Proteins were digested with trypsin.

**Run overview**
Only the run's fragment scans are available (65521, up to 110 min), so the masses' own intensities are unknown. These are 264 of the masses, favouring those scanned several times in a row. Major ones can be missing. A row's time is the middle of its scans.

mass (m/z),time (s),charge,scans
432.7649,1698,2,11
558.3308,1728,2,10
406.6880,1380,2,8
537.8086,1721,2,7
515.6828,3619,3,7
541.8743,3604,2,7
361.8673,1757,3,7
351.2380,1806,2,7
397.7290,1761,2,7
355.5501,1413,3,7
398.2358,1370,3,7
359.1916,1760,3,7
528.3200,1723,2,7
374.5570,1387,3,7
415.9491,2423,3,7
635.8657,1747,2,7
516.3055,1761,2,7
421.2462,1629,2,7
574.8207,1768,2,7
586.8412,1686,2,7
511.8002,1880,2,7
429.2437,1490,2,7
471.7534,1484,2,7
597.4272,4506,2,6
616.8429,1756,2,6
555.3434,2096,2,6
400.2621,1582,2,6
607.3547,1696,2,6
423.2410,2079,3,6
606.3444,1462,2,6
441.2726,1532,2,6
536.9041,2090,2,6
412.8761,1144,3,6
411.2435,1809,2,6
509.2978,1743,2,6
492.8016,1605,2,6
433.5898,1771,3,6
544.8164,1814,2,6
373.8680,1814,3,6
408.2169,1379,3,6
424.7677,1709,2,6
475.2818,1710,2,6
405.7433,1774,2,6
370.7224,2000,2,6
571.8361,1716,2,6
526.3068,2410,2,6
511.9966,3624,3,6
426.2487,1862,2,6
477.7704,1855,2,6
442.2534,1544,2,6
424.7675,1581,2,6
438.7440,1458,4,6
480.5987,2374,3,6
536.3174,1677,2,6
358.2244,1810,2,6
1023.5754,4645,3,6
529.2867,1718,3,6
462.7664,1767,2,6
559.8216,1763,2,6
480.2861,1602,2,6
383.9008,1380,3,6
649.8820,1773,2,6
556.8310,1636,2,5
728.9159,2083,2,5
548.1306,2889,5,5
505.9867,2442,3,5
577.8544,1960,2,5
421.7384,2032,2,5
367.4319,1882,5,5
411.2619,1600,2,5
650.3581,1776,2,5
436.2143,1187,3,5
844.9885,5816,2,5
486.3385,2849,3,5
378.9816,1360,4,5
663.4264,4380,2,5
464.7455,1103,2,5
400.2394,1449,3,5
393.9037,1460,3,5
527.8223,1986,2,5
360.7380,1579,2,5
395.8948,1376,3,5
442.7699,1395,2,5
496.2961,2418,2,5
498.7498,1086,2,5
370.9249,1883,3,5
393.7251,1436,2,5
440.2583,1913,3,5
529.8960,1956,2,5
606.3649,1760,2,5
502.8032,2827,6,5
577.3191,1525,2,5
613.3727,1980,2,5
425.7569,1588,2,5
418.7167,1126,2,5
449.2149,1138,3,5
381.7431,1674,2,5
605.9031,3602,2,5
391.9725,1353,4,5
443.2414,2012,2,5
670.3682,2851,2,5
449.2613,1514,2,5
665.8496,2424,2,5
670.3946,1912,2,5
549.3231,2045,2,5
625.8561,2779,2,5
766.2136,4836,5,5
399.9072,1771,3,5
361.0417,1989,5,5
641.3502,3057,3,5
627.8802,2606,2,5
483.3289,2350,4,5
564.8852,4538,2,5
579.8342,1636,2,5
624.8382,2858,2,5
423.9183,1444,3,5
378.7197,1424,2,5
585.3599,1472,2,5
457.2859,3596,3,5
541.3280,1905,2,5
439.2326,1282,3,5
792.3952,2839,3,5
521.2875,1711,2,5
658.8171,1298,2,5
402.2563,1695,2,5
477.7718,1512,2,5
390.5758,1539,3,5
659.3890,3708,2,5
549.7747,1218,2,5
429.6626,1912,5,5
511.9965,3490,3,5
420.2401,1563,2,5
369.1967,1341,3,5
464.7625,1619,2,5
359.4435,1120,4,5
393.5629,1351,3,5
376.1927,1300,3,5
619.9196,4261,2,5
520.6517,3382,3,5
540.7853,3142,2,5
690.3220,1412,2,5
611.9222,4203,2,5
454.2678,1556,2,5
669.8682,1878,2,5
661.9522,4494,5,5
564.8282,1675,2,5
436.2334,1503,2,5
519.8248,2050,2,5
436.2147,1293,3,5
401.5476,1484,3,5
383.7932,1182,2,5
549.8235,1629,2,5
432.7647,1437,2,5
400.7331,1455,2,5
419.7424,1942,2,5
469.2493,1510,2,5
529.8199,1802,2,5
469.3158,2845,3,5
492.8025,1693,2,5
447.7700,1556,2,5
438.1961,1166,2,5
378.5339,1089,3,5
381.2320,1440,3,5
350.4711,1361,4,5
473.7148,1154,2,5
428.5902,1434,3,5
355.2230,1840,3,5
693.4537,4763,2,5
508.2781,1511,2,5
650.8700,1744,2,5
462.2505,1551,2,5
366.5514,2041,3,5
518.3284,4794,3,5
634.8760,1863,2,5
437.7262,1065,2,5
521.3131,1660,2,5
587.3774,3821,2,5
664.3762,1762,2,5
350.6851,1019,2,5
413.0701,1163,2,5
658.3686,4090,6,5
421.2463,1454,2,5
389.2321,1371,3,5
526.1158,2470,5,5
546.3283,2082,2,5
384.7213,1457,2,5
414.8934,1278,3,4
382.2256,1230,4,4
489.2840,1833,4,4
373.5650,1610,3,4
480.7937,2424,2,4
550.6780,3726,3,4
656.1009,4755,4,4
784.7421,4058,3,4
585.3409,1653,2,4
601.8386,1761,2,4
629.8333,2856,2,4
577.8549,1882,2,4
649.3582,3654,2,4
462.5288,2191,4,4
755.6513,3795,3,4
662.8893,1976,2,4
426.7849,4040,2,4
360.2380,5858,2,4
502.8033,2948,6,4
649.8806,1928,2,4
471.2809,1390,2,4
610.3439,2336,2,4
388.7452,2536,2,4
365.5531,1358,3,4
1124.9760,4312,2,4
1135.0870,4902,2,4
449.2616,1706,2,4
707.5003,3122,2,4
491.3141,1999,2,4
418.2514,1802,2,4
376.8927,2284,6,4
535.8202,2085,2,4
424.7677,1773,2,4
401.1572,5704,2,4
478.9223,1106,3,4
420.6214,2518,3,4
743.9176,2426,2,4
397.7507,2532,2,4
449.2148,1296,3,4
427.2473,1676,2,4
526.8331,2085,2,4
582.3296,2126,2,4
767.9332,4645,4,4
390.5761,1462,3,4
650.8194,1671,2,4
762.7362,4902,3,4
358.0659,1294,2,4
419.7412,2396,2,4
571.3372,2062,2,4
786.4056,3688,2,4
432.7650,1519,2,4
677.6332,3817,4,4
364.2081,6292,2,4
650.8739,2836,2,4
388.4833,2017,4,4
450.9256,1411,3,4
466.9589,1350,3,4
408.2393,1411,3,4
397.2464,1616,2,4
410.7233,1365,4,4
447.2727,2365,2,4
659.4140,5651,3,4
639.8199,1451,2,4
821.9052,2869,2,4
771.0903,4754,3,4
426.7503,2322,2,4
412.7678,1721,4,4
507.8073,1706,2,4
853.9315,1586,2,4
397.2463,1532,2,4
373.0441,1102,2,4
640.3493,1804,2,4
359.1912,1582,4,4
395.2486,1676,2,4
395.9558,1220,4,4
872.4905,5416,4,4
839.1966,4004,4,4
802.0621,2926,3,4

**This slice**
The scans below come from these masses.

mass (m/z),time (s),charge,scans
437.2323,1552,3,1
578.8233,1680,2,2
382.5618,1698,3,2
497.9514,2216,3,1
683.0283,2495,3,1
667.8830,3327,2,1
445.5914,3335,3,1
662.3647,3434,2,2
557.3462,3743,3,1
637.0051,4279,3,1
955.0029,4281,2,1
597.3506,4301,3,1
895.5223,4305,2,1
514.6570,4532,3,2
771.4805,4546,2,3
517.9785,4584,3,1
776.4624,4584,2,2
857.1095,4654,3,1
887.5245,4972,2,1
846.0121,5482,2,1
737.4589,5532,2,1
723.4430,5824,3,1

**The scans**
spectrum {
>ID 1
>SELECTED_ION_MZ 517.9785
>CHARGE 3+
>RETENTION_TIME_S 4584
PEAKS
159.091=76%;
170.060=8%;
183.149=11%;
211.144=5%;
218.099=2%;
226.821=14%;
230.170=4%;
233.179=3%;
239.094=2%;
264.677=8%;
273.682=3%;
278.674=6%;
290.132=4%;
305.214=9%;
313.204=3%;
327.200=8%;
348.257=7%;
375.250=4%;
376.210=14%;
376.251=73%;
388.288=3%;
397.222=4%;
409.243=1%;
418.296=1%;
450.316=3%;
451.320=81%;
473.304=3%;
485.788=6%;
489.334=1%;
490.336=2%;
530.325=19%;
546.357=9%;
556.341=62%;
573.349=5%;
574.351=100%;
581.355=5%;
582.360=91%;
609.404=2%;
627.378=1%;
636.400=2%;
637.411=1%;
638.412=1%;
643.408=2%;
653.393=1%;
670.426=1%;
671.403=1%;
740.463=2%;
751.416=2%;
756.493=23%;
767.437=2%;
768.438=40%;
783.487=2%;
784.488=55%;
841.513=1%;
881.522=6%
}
Ions assigned: 574.351 is b3+ | 582.360 is y2+ | 451.320 is y1+ | 159.091 is imm W | 376.251 is b1+ | 556.341 is b3-H2O+ | 784.488 is b5+ | 768.438 is y3+ | 756.493 is a5+ | 376.210 is y3-NH3++ | 183.149 is int. PL-CO | 546.357 is a3+ | 305.214 is tag ion | 348.257 is a1+ | 881.522 is y4+ | 211.144 is int. PL | 397.222 is int. PLW | 473.304 is b2+ | 751.416 is y3-NH3+ | 643.408 is a4+ | 671.403 is b4+ | 653.393 is b4-H2O+ | 409.243 is int. PTPL
Ranked matches:
- (+304.21)-APTPLWMK(+304.21) 0.99

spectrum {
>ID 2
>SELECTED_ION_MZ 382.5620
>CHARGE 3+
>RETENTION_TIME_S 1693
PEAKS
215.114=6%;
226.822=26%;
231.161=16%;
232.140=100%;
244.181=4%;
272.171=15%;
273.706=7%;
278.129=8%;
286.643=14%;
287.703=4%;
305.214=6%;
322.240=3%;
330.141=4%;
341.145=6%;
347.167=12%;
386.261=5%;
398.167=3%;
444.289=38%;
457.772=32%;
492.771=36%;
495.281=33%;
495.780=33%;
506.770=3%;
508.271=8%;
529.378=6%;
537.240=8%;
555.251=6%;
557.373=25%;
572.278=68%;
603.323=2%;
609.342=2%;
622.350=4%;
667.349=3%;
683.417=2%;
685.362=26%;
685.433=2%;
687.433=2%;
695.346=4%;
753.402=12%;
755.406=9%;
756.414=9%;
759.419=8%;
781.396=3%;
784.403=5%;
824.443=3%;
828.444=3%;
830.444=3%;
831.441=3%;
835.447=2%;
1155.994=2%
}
Ions assigned: 232.140 is y2+ | 572.278 is y5+ | 457.772 is b5++ | 685.362 is y6+ | 557.373 is b2-NH3+ | 231.161 is b1++ | 286.643 is y5++ | 347.167 is y3+ | 278.129 is y5-NH3++ | 341.145 is int. PQD | 215.114 is y2-NH3+ | 305.214 is tag ion | 555.251 is y5-NH3+ | 287.703 is b2++ | 330.141 is y3-NH3+ | 398.167 is int. PQDG | 667.349 is y6-H2O+
Ranked matches:
- (+304.21)-RLPQDGR 0.80
- (+304.21)-RIPQDGR 0.10

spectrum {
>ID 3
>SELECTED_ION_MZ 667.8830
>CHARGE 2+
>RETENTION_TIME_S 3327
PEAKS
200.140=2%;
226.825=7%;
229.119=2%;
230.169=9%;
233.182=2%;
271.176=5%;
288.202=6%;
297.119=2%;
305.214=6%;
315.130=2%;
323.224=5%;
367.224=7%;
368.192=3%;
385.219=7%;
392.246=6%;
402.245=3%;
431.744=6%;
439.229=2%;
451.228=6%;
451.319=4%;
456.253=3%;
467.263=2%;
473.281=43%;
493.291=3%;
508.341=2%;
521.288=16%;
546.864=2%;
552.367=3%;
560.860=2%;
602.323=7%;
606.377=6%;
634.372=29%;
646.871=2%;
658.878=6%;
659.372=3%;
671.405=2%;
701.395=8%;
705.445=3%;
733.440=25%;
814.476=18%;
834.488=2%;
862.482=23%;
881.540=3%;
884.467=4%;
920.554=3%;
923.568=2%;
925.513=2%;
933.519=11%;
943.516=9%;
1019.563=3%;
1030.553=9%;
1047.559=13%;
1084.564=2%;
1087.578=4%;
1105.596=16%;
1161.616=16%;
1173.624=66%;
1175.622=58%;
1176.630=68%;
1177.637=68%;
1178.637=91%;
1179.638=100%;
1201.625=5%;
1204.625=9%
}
Ions assigned: 473.281 is y4+ | 634.372 is b3+ | 733.440 is b4+ | 862.482 is b5+ | 814.476 is y7+ | 521.288 is b2+ | 1047.559 is b7+ | 933.519 is b6+ | 943.516 is y8+ | 701.395 is y6+ | 385.219 is y3-NH3+ | 602.323 is y5+ | 392.246 is b1+ | 305.214 is tag ion | 658.878 is precursor-H2O++ | 288.202 is y2+ | 606.377 is a3+ | 271.176 is y2-NH3+ | 705.445 is a4+ | 402.245 is y3+ | 659.372 is precursor-NH3++ | 493.291 is a2+ | 456.253 is y4-NH3+ | 1019.563 is a7+ | 315.130 is int. EAN | 834.488 is a5+ | 297.119 is int. EAN-H2O | 925.513 is y8-H2O+
Ranked matches:
- (+304.21)-SELVEANLR 0.99

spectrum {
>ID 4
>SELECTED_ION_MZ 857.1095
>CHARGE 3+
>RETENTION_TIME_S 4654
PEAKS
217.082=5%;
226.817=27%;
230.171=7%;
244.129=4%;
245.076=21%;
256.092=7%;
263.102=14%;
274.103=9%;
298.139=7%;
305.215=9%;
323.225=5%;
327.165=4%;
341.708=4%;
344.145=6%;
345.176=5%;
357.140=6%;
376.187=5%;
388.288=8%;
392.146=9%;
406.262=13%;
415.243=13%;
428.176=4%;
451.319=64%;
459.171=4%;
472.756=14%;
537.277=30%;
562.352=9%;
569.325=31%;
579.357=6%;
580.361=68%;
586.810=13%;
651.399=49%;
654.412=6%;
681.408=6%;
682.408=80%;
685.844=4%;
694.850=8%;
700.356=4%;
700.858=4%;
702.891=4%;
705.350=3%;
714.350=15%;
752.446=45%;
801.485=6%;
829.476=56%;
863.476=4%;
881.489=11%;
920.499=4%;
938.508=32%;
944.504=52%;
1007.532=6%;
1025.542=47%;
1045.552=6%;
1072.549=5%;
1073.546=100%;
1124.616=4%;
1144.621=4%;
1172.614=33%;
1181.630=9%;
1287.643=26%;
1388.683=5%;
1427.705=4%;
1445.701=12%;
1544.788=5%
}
Ions assigned: 1073.546 is b6+ | 682.408 is b3+ | 580.361 is y2+ | 451.319 is y1+ | 829.476 is b4+ | 944.504 is b5+ | 651.399 is y3+ | 1025.542 is y7+ | 752.446 is y4+ | 1172.614 is b7+ | 938.508 is y6+ | 569.325 is b2+ | 1287.643 is b8+ | 245.076 is int. DE | 263.102 is int. FD | 406.262 is b1+ | 1445.701 is b10+ | 881.489 is y5+ | 392.146 is int. FDE | 274.103 is int. DTG | 562.352 is y2-H2O+ | 1181.630 is y9+ | 305.215 is tag ion | 256.092 is int. DTG-H2O | 801.485 is a4+ | 1045.552 is a6+ | 654.412 is a3+ | 344.145 is int. DEV | 1007.532 is y7-H2O+ | 217.082 is int. DT | 376.187 is int. LFD | 1388.683 is b9+ | 345.176 is int. TGVS | 1544.788 is b11+ | 1124.616 is y8+ | 1144.621 is a7+ | 459.171 is int. DEVD | 244.129 is int. GVS | 920.499 is y6-H2O+ | 863.476 is y5-H2O+ | 1427.705 is b10-H2O+
Ranked matches:
- (+304.21)-TYLFDEVDTGVSGETAEK(+304.21) 0.99

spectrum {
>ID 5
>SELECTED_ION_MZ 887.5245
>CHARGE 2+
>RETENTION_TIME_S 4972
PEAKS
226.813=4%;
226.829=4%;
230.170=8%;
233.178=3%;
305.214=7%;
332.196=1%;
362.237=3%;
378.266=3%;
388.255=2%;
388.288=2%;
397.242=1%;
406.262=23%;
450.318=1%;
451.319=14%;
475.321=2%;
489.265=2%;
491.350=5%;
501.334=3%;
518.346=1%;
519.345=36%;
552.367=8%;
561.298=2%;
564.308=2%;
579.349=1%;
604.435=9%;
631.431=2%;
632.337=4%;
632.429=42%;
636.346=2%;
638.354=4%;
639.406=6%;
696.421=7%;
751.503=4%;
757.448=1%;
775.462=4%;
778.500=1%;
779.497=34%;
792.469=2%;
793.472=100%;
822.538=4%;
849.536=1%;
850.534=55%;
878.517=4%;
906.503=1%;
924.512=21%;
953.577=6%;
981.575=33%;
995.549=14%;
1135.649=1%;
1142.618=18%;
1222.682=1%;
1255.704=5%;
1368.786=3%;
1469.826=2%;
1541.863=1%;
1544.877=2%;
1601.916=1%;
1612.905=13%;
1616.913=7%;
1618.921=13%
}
Ions assigned: 793.472 is y5+ | 850.534 is b5+ | 632.429 is b3+ | 519.345 is b2+ | 779.497 is b4+ | 981.575 is b6+ | 406.262 is b1+ | 924.512 is y6+ | 1142.618 is y8+ | 451.319 is y1+ | 995.549 is y7+ | 604.435 is a3+ | 552.367 is y2+ | 696.421 is y4+ | 305.214 is tag ion | 953.577 is a6+ | 1255.704 is y9+ | 491.350 is a2+ | 822.538 is a5+ | 775.462 is y5-H2O+ | 751.503 is a4+ | 878.517 is precursor-H2O++ | 501.334 is b2-H2O+ | 1368.786 is y10+ | 378.266 is a1+ | 1135.649 is b8+ | 906.503 is y6-H2O+ | 332.196 is int. IFA | 1222.682 is b9+ | 397.242 is y5++
Ranked matches:
- (+304.21)-TLIFAMPGSTK(+304.21) 0.99

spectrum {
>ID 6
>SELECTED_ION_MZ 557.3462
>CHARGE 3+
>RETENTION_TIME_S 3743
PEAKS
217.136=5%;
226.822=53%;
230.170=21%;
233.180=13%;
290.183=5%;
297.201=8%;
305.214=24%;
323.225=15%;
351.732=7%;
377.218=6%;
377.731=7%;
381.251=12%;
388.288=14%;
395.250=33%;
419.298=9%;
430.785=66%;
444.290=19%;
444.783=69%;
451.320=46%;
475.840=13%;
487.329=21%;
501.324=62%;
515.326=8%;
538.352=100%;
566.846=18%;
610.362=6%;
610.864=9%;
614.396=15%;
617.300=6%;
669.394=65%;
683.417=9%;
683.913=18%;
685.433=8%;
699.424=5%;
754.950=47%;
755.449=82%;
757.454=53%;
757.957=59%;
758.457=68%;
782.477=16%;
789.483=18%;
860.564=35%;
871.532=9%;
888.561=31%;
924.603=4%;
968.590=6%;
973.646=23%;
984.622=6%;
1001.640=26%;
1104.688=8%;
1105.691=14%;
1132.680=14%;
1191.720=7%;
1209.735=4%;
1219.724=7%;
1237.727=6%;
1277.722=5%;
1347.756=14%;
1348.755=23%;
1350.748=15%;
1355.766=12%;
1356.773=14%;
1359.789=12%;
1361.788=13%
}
Ions assigned: 538.352 is y2+ | 444.783 is b6++ | 669.394 is y3+ | 501.324 is b7++ | 451.320 is y1+ | 860.564 is a6+ | 395.250 is b5++ | 888.561 is b6+ | 1001.640 is b7+ | 305.214 is tag ion | 973.646 is a7+ | 566.846 is b8++ | 789.483 is b5+ | 782.477 is y4+ | 614.396 is b3-NH3+ | 1132.680 is b8+ | 871.532 is b6-NH3+ | 610.864 is b9++ isotope | 515.326 is b2-NH3+ | 1104.688 is a8+ | 685.433 is b4-NH3+ | 351.732 is b4++ | 1191.720 is y9-H2O+ | 1219.724 is b9+ | 610.362 is b9++ | 984.622 is b7-NH3+ | 1209.735 is y9+
Ranked matches:
- (+304.21)-RAVASVLMSK(+304.21) 0.99

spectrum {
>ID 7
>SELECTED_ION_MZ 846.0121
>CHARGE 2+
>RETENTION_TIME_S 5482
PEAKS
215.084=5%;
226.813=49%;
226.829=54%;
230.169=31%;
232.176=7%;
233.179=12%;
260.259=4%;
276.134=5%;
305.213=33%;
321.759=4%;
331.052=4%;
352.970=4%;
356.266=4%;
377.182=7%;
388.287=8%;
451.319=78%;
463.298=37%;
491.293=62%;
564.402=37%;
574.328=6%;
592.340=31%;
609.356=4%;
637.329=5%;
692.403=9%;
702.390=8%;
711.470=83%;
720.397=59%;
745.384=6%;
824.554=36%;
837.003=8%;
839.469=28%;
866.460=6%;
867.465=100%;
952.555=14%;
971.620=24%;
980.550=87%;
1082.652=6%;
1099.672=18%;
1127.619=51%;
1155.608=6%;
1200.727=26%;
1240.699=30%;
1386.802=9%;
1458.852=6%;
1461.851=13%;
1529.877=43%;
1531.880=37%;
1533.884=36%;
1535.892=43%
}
Ions assigned: 867.465 is b4+ | 980.550 is b5+ | 711.470 is y3+ | 451.319 is y1+ | 491.293 is b1+ | 720.397 is b3+ | 1127.619 is b6+ | 564.402 is y2+ | 463.298 is a1+ | 824.554 is y4+ | 305.213 is tag ion | 592.340 is b2+ | 1240.699 is b7+ | 839.469 is a4+ | 1200.727 is y7+ | 971.620 is y5+ | 1099.672 is y6+ | 952.555 is a5+ | 692.403 is a3+ | 702.390 is b3-H2O+ | 837.003 is precursor-H2O++ | 377.182 is int. TQF | 574.328 is b2-H2O+ | 1082.652 is y6-NH3+ | 276.134 is int. QF
Ranked matches:
- (+304.21)-WTQFIFLK(+304.21) 0.99

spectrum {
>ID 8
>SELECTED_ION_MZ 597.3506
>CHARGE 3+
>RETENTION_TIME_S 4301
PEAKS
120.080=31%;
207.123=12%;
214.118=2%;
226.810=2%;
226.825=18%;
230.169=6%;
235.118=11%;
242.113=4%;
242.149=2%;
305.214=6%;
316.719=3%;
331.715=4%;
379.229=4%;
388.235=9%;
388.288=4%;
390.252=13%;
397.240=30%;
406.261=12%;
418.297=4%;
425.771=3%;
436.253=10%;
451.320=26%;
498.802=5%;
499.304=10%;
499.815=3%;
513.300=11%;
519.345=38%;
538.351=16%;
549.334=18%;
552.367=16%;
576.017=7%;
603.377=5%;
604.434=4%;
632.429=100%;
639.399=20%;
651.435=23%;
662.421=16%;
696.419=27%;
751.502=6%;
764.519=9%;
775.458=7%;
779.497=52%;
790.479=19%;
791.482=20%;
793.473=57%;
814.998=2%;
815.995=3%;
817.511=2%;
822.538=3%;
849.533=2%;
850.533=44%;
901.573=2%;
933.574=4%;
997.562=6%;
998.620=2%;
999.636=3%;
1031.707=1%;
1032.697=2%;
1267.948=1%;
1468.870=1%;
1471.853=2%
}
Relative to scan 5, the neutral mass is about 16.00 Da heavier. The peaks in common include that scan's b3+, b4+, b5+, y1+, y2+, y4+, y5+ and y5++. Moved by the same mass: that scan's b6+ to 997.562.
Ions assigned: 632.429 is b3+ | 793.473 is y5+ | 779.497 is b4+ | 850.533 is b5+ | 519.345 is b2+ | 120.080 is imm F | 397.240 is y5++ | 696.419 is y4+ | 451.320 is y1+ | 639.399 is y3+ | 552.367 is y2+ | 406.261 is b1+ | 388.235 is y5-H2O++ | 576.017 is precursor-CH4SO+++ | 775.458 is y5-H2O+ | 751.502 is a4+ | 305.214 is tag ion | 997.562 is b6+ | 933.574 is b6-CH4SO+ | 604.434 is a3+ | 242.113 is int. PGS | 822.538 is a5+
Ranked matches:
- (+304.21)-TLIFAM(+15.99)PGSTK(+304.21) 0.99

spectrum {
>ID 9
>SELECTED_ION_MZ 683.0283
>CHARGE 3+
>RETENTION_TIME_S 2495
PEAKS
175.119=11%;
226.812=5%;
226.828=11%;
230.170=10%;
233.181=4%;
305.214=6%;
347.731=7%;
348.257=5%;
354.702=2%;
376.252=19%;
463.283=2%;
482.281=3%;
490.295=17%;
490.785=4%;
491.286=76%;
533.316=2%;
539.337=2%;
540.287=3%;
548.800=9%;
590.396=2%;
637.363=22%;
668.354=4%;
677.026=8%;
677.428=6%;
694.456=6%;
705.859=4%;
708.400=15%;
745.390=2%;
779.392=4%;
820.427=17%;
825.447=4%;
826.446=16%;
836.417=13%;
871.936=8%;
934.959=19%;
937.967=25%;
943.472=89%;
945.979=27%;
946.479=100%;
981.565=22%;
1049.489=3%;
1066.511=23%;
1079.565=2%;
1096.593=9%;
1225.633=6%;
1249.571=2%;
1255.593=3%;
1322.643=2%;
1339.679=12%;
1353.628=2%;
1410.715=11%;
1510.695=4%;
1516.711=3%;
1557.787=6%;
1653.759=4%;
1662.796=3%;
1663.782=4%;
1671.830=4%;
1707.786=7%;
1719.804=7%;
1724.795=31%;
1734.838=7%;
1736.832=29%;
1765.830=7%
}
Ions assigned: 491.286 is y6++ | 1066.511 is b7+ | 981.565 is y6+ | 637.363 is b3+ | 376.252 is b1+ | 490.295 is b2+ | 708.400 is b4+ | 836.417 is y12++ | 1339.679 is y9+ | 175.119 is y1+ | 1410.715 is y10+ | 548.800 is y7++ | 1096.593 is y7+ | 677.026 is precursor-H2O+++ | 347.731 is y3++ | 305.214 is tag ion | 677.428 is y3-NH3+ | 1557.787 is y11+ | 694.456 is y3+ | 1225.633 is y8+ | 348.257 is a1+ | 705.859 is y10++ | 1671.830 is y12+ | 779.392 is y11++ | 482.281 is y6-H2O++ | 1049.489 is b7-NH3+ | 540.287 is y7-NH3++ | 1322.643 is y9-NH3+ | 1353.628 is b10+ | 1079.565 is y7-NH3+ | 590.396 is y2-NH3+
Ranked matches:
- (+304.21)-ANFANEDGTESK(+304.21)R 0.99

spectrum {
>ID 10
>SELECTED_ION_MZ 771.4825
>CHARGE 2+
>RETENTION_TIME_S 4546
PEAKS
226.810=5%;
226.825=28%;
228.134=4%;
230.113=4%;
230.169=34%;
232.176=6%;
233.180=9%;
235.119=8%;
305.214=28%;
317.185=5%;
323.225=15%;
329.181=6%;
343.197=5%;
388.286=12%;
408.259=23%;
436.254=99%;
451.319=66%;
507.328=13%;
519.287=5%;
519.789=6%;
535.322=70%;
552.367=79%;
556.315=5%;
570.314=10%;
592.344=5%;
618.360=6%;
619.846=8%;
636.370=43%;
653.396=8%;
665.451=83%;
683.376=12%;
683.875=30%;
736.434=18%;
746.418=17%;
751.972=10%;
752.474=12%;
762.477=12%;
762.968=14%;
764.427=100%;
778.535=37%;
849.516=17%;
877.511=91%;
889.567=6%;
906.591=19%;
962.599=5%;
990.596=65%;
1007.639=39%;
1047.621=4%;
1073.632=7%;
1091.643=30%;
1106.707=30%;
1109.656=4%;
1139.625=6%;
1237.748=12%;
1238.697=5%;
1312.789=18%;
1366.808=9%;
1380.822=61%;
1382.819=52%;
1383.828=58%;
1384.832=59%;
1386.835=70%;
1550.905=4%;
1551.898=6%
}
Ions assigned: 764.427 is b4+ | 436.254 is b1+ | 877.511 is b5+ | 665.451 is y3+ | 552.367 is y2+ | 535.322 is b2+ | 451.319 is y1+ | 990.596 is b6+ | 636.370 is b3+ | 1007.639 is y6+ | 778.535 is y4+ | 1091.643 is b7+ | 1106.707 is y7+ | 305.214 is tag ion | 408.259 is a1+ | 906.591 is y5+ | 736.434 is a4+ | 849.516 is a5+ | 746.418 is b4-H2O+ | 762.968 is precursor-NH3++ | 507.328 is a2+ | 762.477 is precursor-H2O++ | 1073.632 is b7-H2O+ | 889.567 is y5-NH3+ | 329.181 is int. VTQ | 618.360 is b3-H2O+ | 343.197 is int. TQI | 962.599 is a6+ | 230.113 is int. TQ
Ranked matches:
- (+304.21)-MVTQILTK(+304.21) 0.99

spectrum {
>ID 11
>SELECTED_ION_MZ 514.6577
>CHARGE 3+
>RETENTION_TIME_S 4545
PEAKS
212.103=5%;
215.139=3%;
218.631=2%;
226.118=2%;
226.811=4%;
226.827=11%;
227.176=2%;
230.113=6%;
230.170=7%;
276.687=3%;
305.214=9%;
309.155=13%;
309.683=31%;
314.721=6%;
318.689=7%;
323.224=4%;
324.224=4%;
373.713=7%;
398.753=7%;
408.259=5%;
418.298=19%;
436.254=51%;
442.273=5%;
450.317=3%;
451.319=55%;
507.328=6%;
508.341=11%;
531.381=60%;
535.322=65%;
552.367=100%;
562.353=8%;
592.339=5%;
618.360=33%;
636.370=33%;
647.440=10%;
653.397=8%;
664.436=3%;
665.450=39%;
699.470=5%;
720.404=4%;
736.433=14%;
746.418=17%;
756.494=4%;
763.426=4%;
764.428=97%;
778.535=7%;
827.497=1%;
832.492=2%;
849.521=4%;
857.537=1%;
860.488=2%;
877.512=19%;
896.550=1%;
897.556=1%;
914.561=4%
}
Same neutral mass as scan 10, at another charge and at about the same time. Shared peaks include that scan's b2+, b3+, b4+, b5+, y1+, y2+, y3+ and y4+.
Ions assigned: 552.367 is y2+ | 764.428 is b4+ | 535.322 is b2+ | 451.319 is y1+ | 436.254 is b1+ | 665.450 is y3+ | 618.360 is b3-H2O+ | 636.370 is b3+ | 877.512 is b5+ | 746.418 is b4-H2O+ | 736.433 is a4+ | 647.440 is y3-H2O+ | 305.214 is tag ion | 778.535 is y4+ | 230.113 is int. TQ | 507.328 is a2+ | 408.259 is a1+ | 212.103 is int. TQ-H2O | 324.224 is y3-H2O++ | 849.521 is a5+ | 215.139 is int. LT | 276.687 is y2++ | 860.488 is b5-NH3+ | 227.176 is int. IL
Ranked matches:
- (+304.21)-MVTQILTK(+304.21) 0.99

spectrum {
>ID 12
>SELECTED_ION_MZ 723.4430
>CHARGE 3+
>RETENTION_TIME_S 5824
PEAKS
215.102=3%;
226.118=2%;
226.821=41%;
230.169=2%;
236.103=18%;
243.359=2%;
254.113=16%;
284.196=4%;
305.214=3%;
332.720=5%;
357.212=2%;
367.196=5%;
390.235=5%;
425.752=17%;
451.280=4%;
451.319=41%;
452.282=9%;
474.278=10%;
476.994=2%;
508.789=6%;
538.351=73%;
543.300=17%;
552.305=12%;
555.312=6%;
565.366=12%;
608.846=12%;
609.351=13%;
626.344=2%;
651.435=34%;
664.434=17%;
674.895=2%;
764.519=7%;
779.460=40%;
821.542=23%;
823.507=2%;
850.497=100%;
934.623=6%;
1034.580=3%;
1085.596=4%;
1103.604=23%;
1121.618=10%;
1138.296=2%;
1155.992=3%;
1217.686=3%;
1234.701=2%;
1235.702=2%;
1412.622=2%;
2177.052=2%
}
Ions assigned: 850.497 is b5+ | 538.351 is y2+ | 451.319 is y1+ | 779.460 is b4+ | 651.435 is y3+ | 821.542 is y5+ | 1103.604 is b8-H2O+ | 664.434 is b3+ | 565.366 is b2+ | 1121.618 is b8+ | 452.282 is b1+ | 764.519 is y4+ | 934.623 is y6+ | 555.312 is int. PSSILG | 284.196 is int. ILG | 305.214 is tag ion | 1034.580 is b7+ | 215.102 is int. VD | 1235.702 is b9+ isotope | 1234.701 is b9+
Ranked matches:
- (+304.21)-FLVDAPSSILGLLSK(+304.21) 0.99

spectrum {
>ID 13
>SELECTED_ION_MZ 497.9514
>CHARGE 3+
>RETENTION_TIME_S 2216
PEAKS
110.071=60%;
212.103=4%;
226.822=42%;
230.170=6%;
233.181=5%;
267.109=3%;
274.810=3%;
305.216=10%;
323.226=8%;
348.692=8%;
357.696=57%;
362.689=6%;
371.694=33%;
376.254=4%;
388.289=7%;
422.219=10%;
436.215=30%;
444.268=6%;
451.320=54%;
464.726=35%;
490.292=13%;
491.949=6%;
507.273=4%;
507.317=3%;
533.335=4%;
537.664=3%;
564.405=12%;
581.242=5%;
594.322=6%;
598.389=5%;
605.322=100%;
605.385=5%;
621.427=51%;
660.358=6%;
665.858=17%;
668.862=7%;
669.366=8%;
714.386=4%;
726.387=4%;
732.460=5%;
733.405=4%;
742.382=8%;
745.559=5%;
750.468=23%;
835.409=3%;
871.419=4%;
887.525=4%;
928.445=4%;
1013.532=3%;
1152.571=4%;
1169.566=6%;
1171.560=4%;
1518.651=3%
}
Ions assigned: 605.322 is b3+ | 110.071 is imm H | 451.320 is y1+ | 621.427 is y3+ | 464.726 is b6++ | 371.694 is b4++ | 436.215 is b5++ | 750.468 is y4+ | 490.292 is b2+ | 564.405 is y2+ | 305.216 is tag ion | 742.382 is b4+ | 491.949 is precursor-H2O+++ | 444.268 is y5++ | 362.689 is b4-H2O++ | 732.460 is y4-H2O+ | 376.254 is b1+ | 714.386 is a4+ | 887.525 is y5+ | 871.419 is b5+ | 928.445 is b6+ | 267.109 is int. HE
Ranked matches:
- (+304.21)-ANDHEGLK(+304.21) 0.99

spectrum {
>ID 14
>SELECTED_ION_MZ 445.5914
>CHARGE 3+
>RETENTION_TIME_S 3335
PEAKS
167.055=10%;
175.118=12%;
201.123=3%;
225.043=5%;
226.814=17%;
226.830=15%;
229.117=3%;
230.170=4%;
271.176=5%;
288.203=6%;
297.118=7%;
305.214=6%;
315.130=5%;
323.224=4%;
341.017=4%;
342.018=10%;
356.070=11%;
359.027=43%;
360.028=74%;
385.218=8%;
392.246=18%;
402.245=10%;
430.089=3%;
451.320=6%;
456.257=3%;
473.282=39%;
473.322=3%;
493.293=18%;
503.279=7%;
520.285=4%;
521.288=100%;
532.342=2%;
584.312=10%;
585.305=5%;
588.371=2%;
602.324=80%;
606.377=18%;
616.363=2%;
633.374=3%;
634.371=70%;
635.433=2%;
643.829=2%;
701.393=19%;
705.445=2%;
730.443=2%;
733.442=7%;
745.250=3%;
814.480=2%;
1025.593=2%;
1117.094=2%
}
Same neutral mass as scan 3, in a different charge state and at about the same time. Recurring here: that scan's b3+, b4+, y2+, y3+, y4+, y5+, y6+ and y7+.
Ions assigned: 521.288 is b2+ | 602.324 is y5+ | 634.371 is b3+ | 473.282 is y4+ | 701.393 is y6+ | 493.293 is a2+ | 606.377 is a3+ | 392.246 is b1+ | 175.118 is y1+ | 402.245 is y3+ | 584.312 is y5-H2O+ | 385.218 is y3-NH3+ | 733.442 is b4+ | 297.118 is int. EAN-H2O | 503.279 is b2-H2O+ | 305.214 is tag ion | 288.203 is y2+ | 271.176 is y2-NH3+ | 315.130 is int. EAN | 229.117 is int. VE | 456.257 is y4-NH3+ | 201.123 is int. VE-CO | 616.363 is b3-H2O+ | 705.445 is a4+ | 814.480 is y7+
Ranked matches:
- (+304.21)-SELVEANLR 0.99

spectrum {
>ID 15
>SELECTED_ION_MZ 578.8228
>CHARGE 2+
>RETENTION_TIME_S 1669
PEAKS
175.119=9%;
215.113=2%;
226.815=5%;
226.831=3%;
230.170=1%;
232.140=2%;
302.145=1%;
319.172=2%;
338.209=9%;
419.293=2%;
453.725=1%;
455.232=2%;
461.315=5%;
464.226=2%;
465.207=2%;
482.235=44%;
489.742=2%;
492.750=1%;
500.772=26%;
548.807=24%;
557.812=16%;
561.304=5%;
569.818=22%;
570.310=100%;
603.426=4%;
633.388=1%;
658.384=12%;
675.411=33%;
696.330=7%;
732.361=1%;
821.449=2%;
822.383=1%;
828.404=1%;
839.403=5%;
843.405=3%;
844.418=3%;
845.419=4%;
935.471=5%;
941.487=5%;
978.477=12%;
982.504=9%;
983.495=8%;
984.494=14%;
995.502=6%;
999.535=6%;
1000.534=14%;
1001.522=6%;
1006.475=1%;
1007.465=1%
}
Ions assigned: 570.310 is precursor-NH3++ | 482.235 is y4+ | 675.411 is b3+ | 569.818 is precursor-H2O++ | 658.384 is b3-NH3+ | 175.119 is y1+ | 696.330 is y6+ | 461.315 is b1+ | 465.207 is y4-NH3+ | 215.113 is y2-NH3+ | 464.226 is y4-H2O+ | 319.172 is y3+ | 232.140 is y2+ | 821.449 is b4-NH3+ | 302.145 is y3-NH3+
Ranked matches:
- (+304.21)-RVDYSGR 0.98

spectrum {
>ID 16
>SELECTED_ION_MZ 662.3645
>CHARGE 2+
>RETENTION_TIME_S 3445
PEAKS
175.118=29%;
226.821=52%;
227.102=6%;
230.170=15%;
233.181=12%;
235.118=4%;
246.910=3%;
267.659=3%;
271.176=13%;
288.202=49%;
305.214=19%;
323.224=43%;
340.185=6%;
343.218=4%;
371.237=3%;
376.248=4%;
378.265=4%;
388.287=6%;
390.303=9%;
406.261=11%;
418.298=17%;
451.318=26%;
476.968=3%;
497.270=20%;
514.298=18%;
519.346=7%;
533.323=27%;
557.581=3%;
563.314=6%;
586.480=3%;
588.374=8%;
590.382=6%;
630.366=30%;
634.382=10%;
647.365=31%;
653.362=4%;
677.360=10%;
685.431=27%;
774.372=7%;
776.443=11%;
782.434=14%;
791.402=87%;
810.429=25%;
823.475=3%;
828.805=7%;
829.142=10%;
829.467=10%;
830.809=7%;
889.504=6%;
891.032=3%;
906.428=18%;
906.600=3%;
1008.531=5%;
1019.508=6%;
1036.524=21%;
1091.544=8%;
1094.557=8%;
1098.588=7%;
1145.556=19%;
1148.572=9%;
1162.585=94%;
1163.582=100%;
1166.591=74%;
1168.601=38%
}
Ions assigned: 791.402 is y6+ | 288.202 is y2+ | 647.365 is b3+ | 175.118 is y1+ | 533.323 is b2+ | 810.429 is b4+ | 1036.524 is b6+ | 497.270 is y4-NH3+ | 305.214 is tag ion | 514.298 is y4+ | 906.428 is y7+ | 418.298 is b1+ | 782.434 is a4+ | 271.176 is y2-NH3+ | 677.360 is y5+ | 390.303 is a1+ | 774.372 is y6-NH3+ | 340.185 is int. PEL | 1008.531 is a6+ | 653.362 is precursor-H2O++
Ranked matches:
- (+304.21)-IDNYPELR 0.99

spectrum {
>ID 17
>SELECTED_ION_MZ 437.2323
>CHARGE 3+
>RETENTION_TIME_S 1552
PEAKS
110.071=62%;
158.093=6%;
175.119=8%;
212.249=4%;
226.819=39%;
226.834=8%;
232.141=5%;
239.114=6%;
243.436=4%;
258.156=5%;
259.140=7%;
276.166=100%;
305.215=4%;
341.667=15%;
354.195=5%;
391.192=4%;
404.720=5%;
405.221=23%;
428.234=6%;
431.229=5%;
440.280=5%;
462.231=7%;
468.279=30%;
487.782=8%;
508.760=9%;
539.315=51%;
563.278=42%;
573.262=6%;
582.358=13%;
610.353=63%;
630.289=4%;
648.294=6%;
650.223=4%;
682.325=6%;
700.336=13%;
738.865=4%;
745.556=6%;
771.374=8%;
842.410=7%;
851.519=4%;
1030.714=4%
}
Ions assigned: 276.166 is y2+ | 610.353 is b3+ | 110.071 is imm H | 539.315 is b2+ | 563.278 is y5+ | 468.279 is b1+ | 341.667 is y6-H2O++ | 582.358 is a3+ | 700.336 is y6+ | 508.760 is b7-H2O++ | 771.374 is y7+ | 175.119 is y1+ | 842.410 is y8+ | 259.140 is y2-NH3+ | 462.231 is y4+ | 682.325 is y6-H2O+ | 158.093 is y1-NH3+ | 239.114 is int. HT | 258.156 is y2-H2O+ | 440.280 is a1+ | 431.229 is precursor-H2O+++ | 391.192 is y3+ | 305.215 is tag ion
Ranked matches:
- (+304.21)-YAAHTADTR 0.99

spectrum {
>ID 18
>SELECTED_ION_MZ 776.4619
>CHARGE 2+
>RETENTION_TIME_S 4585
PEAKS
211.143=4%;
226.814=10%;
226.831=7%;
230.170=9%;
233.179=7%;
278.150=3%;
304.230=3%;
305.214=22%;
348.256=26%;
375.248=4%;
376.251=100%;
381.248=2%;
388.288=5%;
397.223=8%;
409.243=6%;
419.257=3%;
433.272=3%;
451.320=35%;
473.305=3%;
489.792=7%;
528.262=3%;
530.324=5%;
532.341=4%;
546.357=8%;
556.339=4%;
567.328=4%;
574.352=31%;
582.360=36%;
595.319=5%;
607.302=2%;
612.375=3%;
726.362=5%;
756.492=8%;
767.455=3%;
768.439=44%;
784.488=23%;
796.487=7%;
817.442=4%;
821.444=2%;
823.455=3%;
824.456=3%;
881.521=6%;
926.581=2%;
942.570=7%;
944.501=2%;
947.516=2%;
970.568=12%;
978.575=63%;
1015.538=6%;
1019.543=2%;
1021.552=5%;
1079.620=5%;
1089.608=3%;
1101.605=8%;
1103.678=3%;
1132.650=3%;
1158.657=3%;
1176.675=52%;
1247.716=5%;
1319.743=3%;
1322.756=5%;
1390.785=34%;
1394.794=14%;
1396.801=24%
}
Same neutral mass as scan 1, at another charge and at about the same time. Recurring here: scan 1's b1+, b2+, b3+, b5+, y1+, y2+, y3+ and y4+.
Ions assigned: 376.251 is b1+ | 978.575 is y5+ | 1176.675 is y7+ | 768.439 is y3+ | 582.360 is y2+ | 451.320 is y1+ | 574.352 is b3+ | 348.256 is a1+ | 784.488 is b5+ | 305.214 is tag ion | 970.568 is b6+ | 756.492 is a5+ | 397.223 is int. PLW | 1101.605 is b7+ | 546.357 is a3+ | 489.792 is y5++ | 942.570 is a6+ | 881.521 is y4+ | 409.243 is int. PTPL | 595.319 is int. PTPLW | 1079.620 is y6+ | 726.362 is int. PTPLWM | 211.143 is int. PL | 556.339 is b3-H2O+ | 767.455 is precursor-H2O++ | 528.262 is int. PLWM | 1158.657 is y7-H2O+ | 473.305 is b2+
Ranked matches:
- (+304.21)-APTPLWMK(+304.21) 0.99

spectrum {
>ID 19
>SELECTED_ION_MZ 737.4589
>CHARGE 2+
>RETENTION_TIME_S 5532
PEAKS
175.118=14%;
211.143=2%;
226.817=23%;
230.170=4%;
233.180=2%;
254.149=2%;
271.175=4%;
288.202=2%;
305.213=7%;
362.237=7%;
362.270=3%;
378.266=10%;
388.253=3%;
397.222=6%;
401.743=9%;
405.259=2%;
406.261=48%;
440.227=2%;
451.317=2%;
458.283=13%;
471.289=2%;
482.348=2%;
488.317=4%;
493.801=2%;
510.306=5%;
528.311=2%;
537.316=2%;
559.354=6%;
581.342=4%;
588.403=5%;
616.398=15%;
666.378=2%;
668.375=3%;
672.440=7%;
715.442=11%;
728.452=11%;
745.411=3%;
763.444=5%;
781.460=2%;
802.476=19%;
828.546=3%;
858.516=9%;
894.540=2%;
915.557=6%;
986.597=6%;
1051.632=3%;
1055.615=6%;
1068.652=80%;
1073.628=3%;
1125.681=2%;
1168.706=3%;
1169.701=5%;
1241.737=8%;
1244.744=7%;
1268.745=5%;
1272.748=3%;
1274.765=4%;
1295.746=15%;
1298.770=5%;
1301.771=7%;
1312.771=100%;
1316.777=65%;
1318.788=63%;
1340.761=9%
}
Ions assigned: 1068.652 is y9+ | 406.261 is b1+ | 802.476 is b4+ | 616.398 is b3+ | 175.118 is y1+ | 728.452 is precursor-H2O++ | 378.266 is a1+ | 858.516 is y7+ | 305.213 is tag ion | 672.440 is y6+ | 559.354 is y5+ | 397.222 is int. PLW | 986.597 is b6+ | 915.557 is b5+ | 1055.615 is b7-H2O+ | 510.306 is int. PLWL | 588.403 is a3+ | 581.342 is int. PLWLA | 488.317 is y4+ | 271.175 is y2-NH3+ | 1051.632 is y9-NH3+ | 1168.706 is b8-H2O+ | 1073.628 is b7+ | 668.375 is int. PLWLAS | 471.289 is y4-NH3+ | 288.202 is y2+
Ranked matches:
- (+304.21)-TPLWLASLIR 0.99

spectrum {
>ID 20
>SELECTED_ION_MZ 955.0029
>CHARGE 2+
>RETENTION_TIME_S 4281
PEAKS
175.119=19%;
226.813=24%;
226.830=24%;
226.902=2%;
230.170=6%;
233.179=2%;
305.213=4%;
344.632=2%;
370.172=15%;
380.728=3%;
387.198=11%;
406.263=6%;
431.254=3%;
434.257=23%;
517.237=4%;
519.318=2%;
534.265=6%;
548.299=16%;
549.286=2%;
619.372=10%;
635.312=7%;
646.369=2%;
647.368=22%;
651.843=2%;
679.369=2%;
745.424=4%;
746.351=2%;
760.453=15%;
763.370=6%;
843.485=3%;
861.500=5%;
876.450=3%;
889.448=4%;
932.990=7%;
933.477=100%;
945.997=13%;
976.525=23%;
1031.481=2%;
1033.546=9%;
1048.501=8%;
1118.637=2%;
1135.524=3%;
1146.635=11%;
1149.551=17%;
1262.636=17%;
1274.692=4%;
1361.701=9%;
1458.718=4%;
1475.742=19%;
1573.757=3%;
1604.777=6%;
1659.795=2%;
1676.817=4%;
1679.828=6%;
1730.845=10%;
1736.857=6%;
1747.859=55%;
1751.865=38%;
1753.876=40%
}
Ions assigned: 933.477 is y8+ | 976.525 is b6+ | 434.257 is b1+ | 647.368 is b3+ | 1475.742 is y13+ | 175.119 is y1+ | 1149.551 is y10+ | 1262.636 is y11+ | 548.299 is b2+ | 760.453 is b4+ | 370.172 is y3-NH3+ | 945.997 is precursor-H2O++ | 1146.635 is b8+ | 387.198 is y3+ | 619.372 is a3+ | 1033.546 is b7+ | 1361.701 is y12+ | 1048.501 is y9+ | 635.312 is y5+ | 763.370 is y6+ | 534.265 is y4+ | 406.263 is a1+ | 861.500 is b5+ | 1274.692 is b9+ | 517.237 is y4-NH3+ | 1458.718 is y13-NH3+ | 305.213 is tag ion | 843.485 is b5-H2O+ | 876.450 is y7+ | 1031.481 is y9-NH3+ | 746.351 is y6-NH3+ | 1118.637 is a8+
Ranked matches:
- (+304.21)-ENVLTDGIQTFPDR 0.99

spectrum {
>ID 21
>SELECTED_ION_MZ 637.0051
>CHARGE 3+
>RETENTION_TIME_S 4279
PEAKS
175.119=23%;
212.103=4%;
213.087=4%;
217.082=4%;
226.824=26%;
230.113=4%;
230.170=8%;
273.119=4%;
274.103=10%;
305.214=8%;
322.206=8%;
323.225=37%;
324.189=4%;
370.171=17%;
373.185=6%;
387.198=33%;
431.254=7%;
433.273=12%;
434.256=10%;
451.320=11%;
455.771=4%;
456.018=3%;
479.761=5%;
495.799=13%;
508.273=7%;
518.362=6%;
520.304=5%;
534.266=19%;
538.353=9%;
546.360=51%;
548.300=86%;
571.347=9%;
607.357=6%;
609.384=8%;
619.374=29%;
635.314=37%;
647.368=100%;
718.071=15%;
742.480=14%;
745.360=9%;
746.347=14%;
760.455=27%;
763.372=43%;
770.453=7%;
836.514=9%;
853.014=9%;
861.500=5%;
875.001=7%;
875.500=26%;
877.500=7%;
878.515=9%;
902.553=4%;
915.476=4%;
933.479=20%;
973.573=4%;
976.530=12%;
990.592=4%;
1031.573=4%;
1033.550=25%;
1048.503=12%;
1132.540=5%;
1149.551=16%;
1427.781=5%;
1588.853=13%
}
The same neutral mass as scan 20, in a different charge state and at about the same time. Recurring here: that scan's y1+, y3+, y4+, y5+, y6+, y8+, y9+ and y10+.
Ions assigned: 647.368 is b3+ | 548.300 is b2+ | 763.372 is y6+ | 635.314 is y5+ | 387.198 is y3+ | 619.374 is a3+ | 760.455 is b4+ | 1033.550 is b7+ | 175.119 is y1+ | 933.479 is y8+ | 534.266 is y4+ | 370.171 is y3-NH3+ | 1149.551 is y10+ | 746.347 is y6-NH3+ | 1048.503 is y9+ | 976.530 is b6+ | 274.103 is int. TDG | 434.256 is b1+ | 745.360 is y6-H2O+ | 305.214 is tag ion | 373.185 is y6-H2O++ | 520.304 is a2+ | 861.500 is b5+ | 213.087 is int. PD | 230.113 is int. QT | 915.476 is y8-H2O+ | 217.082 is int. TD | 273.119 is y2-NH3+ | 212.103 is int. QT-H2O
Ranked matches:
- (+304.21)-ENVLTDGIQTFPDR 0.99

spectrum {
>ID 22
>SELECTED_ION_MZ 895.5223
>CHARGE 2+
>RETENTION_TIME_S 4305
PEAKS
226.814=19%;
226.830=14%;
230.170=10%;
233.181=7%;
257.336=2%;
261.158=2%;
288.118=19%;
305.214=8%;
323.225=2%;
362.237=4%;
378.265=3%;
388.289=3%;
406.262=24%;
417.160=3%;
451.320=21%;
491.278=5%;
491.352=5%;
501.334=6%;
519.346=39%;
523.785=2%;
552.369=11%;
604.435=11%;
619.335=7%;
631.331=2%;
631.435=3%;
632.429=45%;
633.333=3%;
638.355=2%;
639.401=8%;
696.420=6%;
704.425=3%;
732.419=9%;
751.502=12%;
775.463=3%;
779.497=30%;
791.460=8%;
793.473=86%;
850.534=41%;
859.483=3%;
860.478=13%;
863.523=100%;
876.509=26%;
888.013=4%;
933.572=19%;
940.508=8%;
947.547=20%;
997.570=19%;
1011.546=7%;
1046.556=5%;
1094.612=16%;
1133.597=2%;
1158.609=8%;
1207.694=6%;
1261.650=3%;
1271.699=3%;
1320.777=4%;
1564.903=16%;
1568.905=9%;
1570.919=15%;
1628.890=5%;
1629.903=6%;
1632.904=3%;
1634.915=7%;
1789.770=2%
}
The same neutral mass as scan 8, at another charge and at about the same time. The peaks in common include scan 8's b4+, b5+, b6+, y1+, y2+, y3+, y4+ and y5+.
Ions assigned: 863.523 is precursor-CH4SO++ | 793.473 is y5+ | 632.429 is b3+ | 850.534 is b5+ | 519.346 is b2+ | 779.497 is b4+ | 876.509 is y6-CH4SO+ | 406.262 is b1+ | 451.320 is y1+ | 947.547 is y7-CH4SO+ | 997.570 is b6+ | 933.572 is b6-CH4SO+ | 1094.612 is y8-CH4SO+ | 751.502 is a4+ | 552.369 is y2+ | 604.435 is a3+ | 639.401 is y3+ | 940.508 is y6+ | 305.214 is tag ion | 1158.609 is y8+ | 1011.546 is y7+ | 1207.694 is y9-CH4SO+ | 696.420 is y4+ | 501.334 is b2-H2O+ | 491.352 is a2+ | 1320.777 is y10-CH4SO+ | 1271.699 is y9+ | 775.463 is y5-H2O+ | 378.265 is a1+ | 261.158 is int. IF
Ranked matches:
- (+304.21)-TLIFAM(+15.99)PGSTK(+304.21) 0.99

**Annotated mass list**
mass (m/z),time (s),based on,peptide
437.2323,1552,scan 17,(+304.21)-YAAHTADTR
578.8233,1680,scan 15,(+304.21)-RVDYSGR
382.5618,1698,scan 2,(+304.21)-RLPQDGR (I or L uncertain)
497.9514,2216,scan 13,(+304.21)-ANDHEGLK(+304.21)
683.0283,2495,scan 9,(+304.21)-ANFANEDGTESK(+304.21)R
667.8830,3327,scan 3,(+304.21)-SELVEANLR
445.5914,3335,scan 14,(+304.21)-SELVEANLR
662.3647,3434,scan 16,(+304.21)-IDNYPELR
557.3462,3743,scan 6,(+304.21)-RAVASVLMSK(+304.21)
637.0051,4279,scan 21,(+304.21)-ENVLTDGIQTFPDR
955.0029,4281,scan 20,(+304.21)-ENVLTDGIQTFPDR
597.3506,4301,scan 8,(+304.21)-TLIFAM(+15.99)PGSTK(+304.21)
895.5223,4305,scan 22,(+304.21)-TLIFAM(+15.99)PGSTK(+304.21)
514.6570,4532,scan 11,(+304.21)-MVTQILTK(+304.21)
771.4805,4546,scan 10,(+304.21)-MVTQILTK(+304.21)
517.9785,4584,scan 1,(+304.21)-APTPLWMK(+304.21)
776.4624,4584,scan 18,(+304.21)-APTPLWMK(+304.21)
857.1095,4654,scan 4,(+304.21)-TYLFDEVDTGVSGETAEK(+304.21)
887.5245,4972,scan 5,(+304.21)-TLIFAMPGSTK(+304.21)
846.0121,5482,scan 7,(+304.21)-WTQFIFLK(+304.21)
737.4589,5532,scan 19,(+304.21)-TPLWLASLIR
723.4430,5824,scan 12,(+304.21)-FLVDAPSSILGLLSK(+304.21)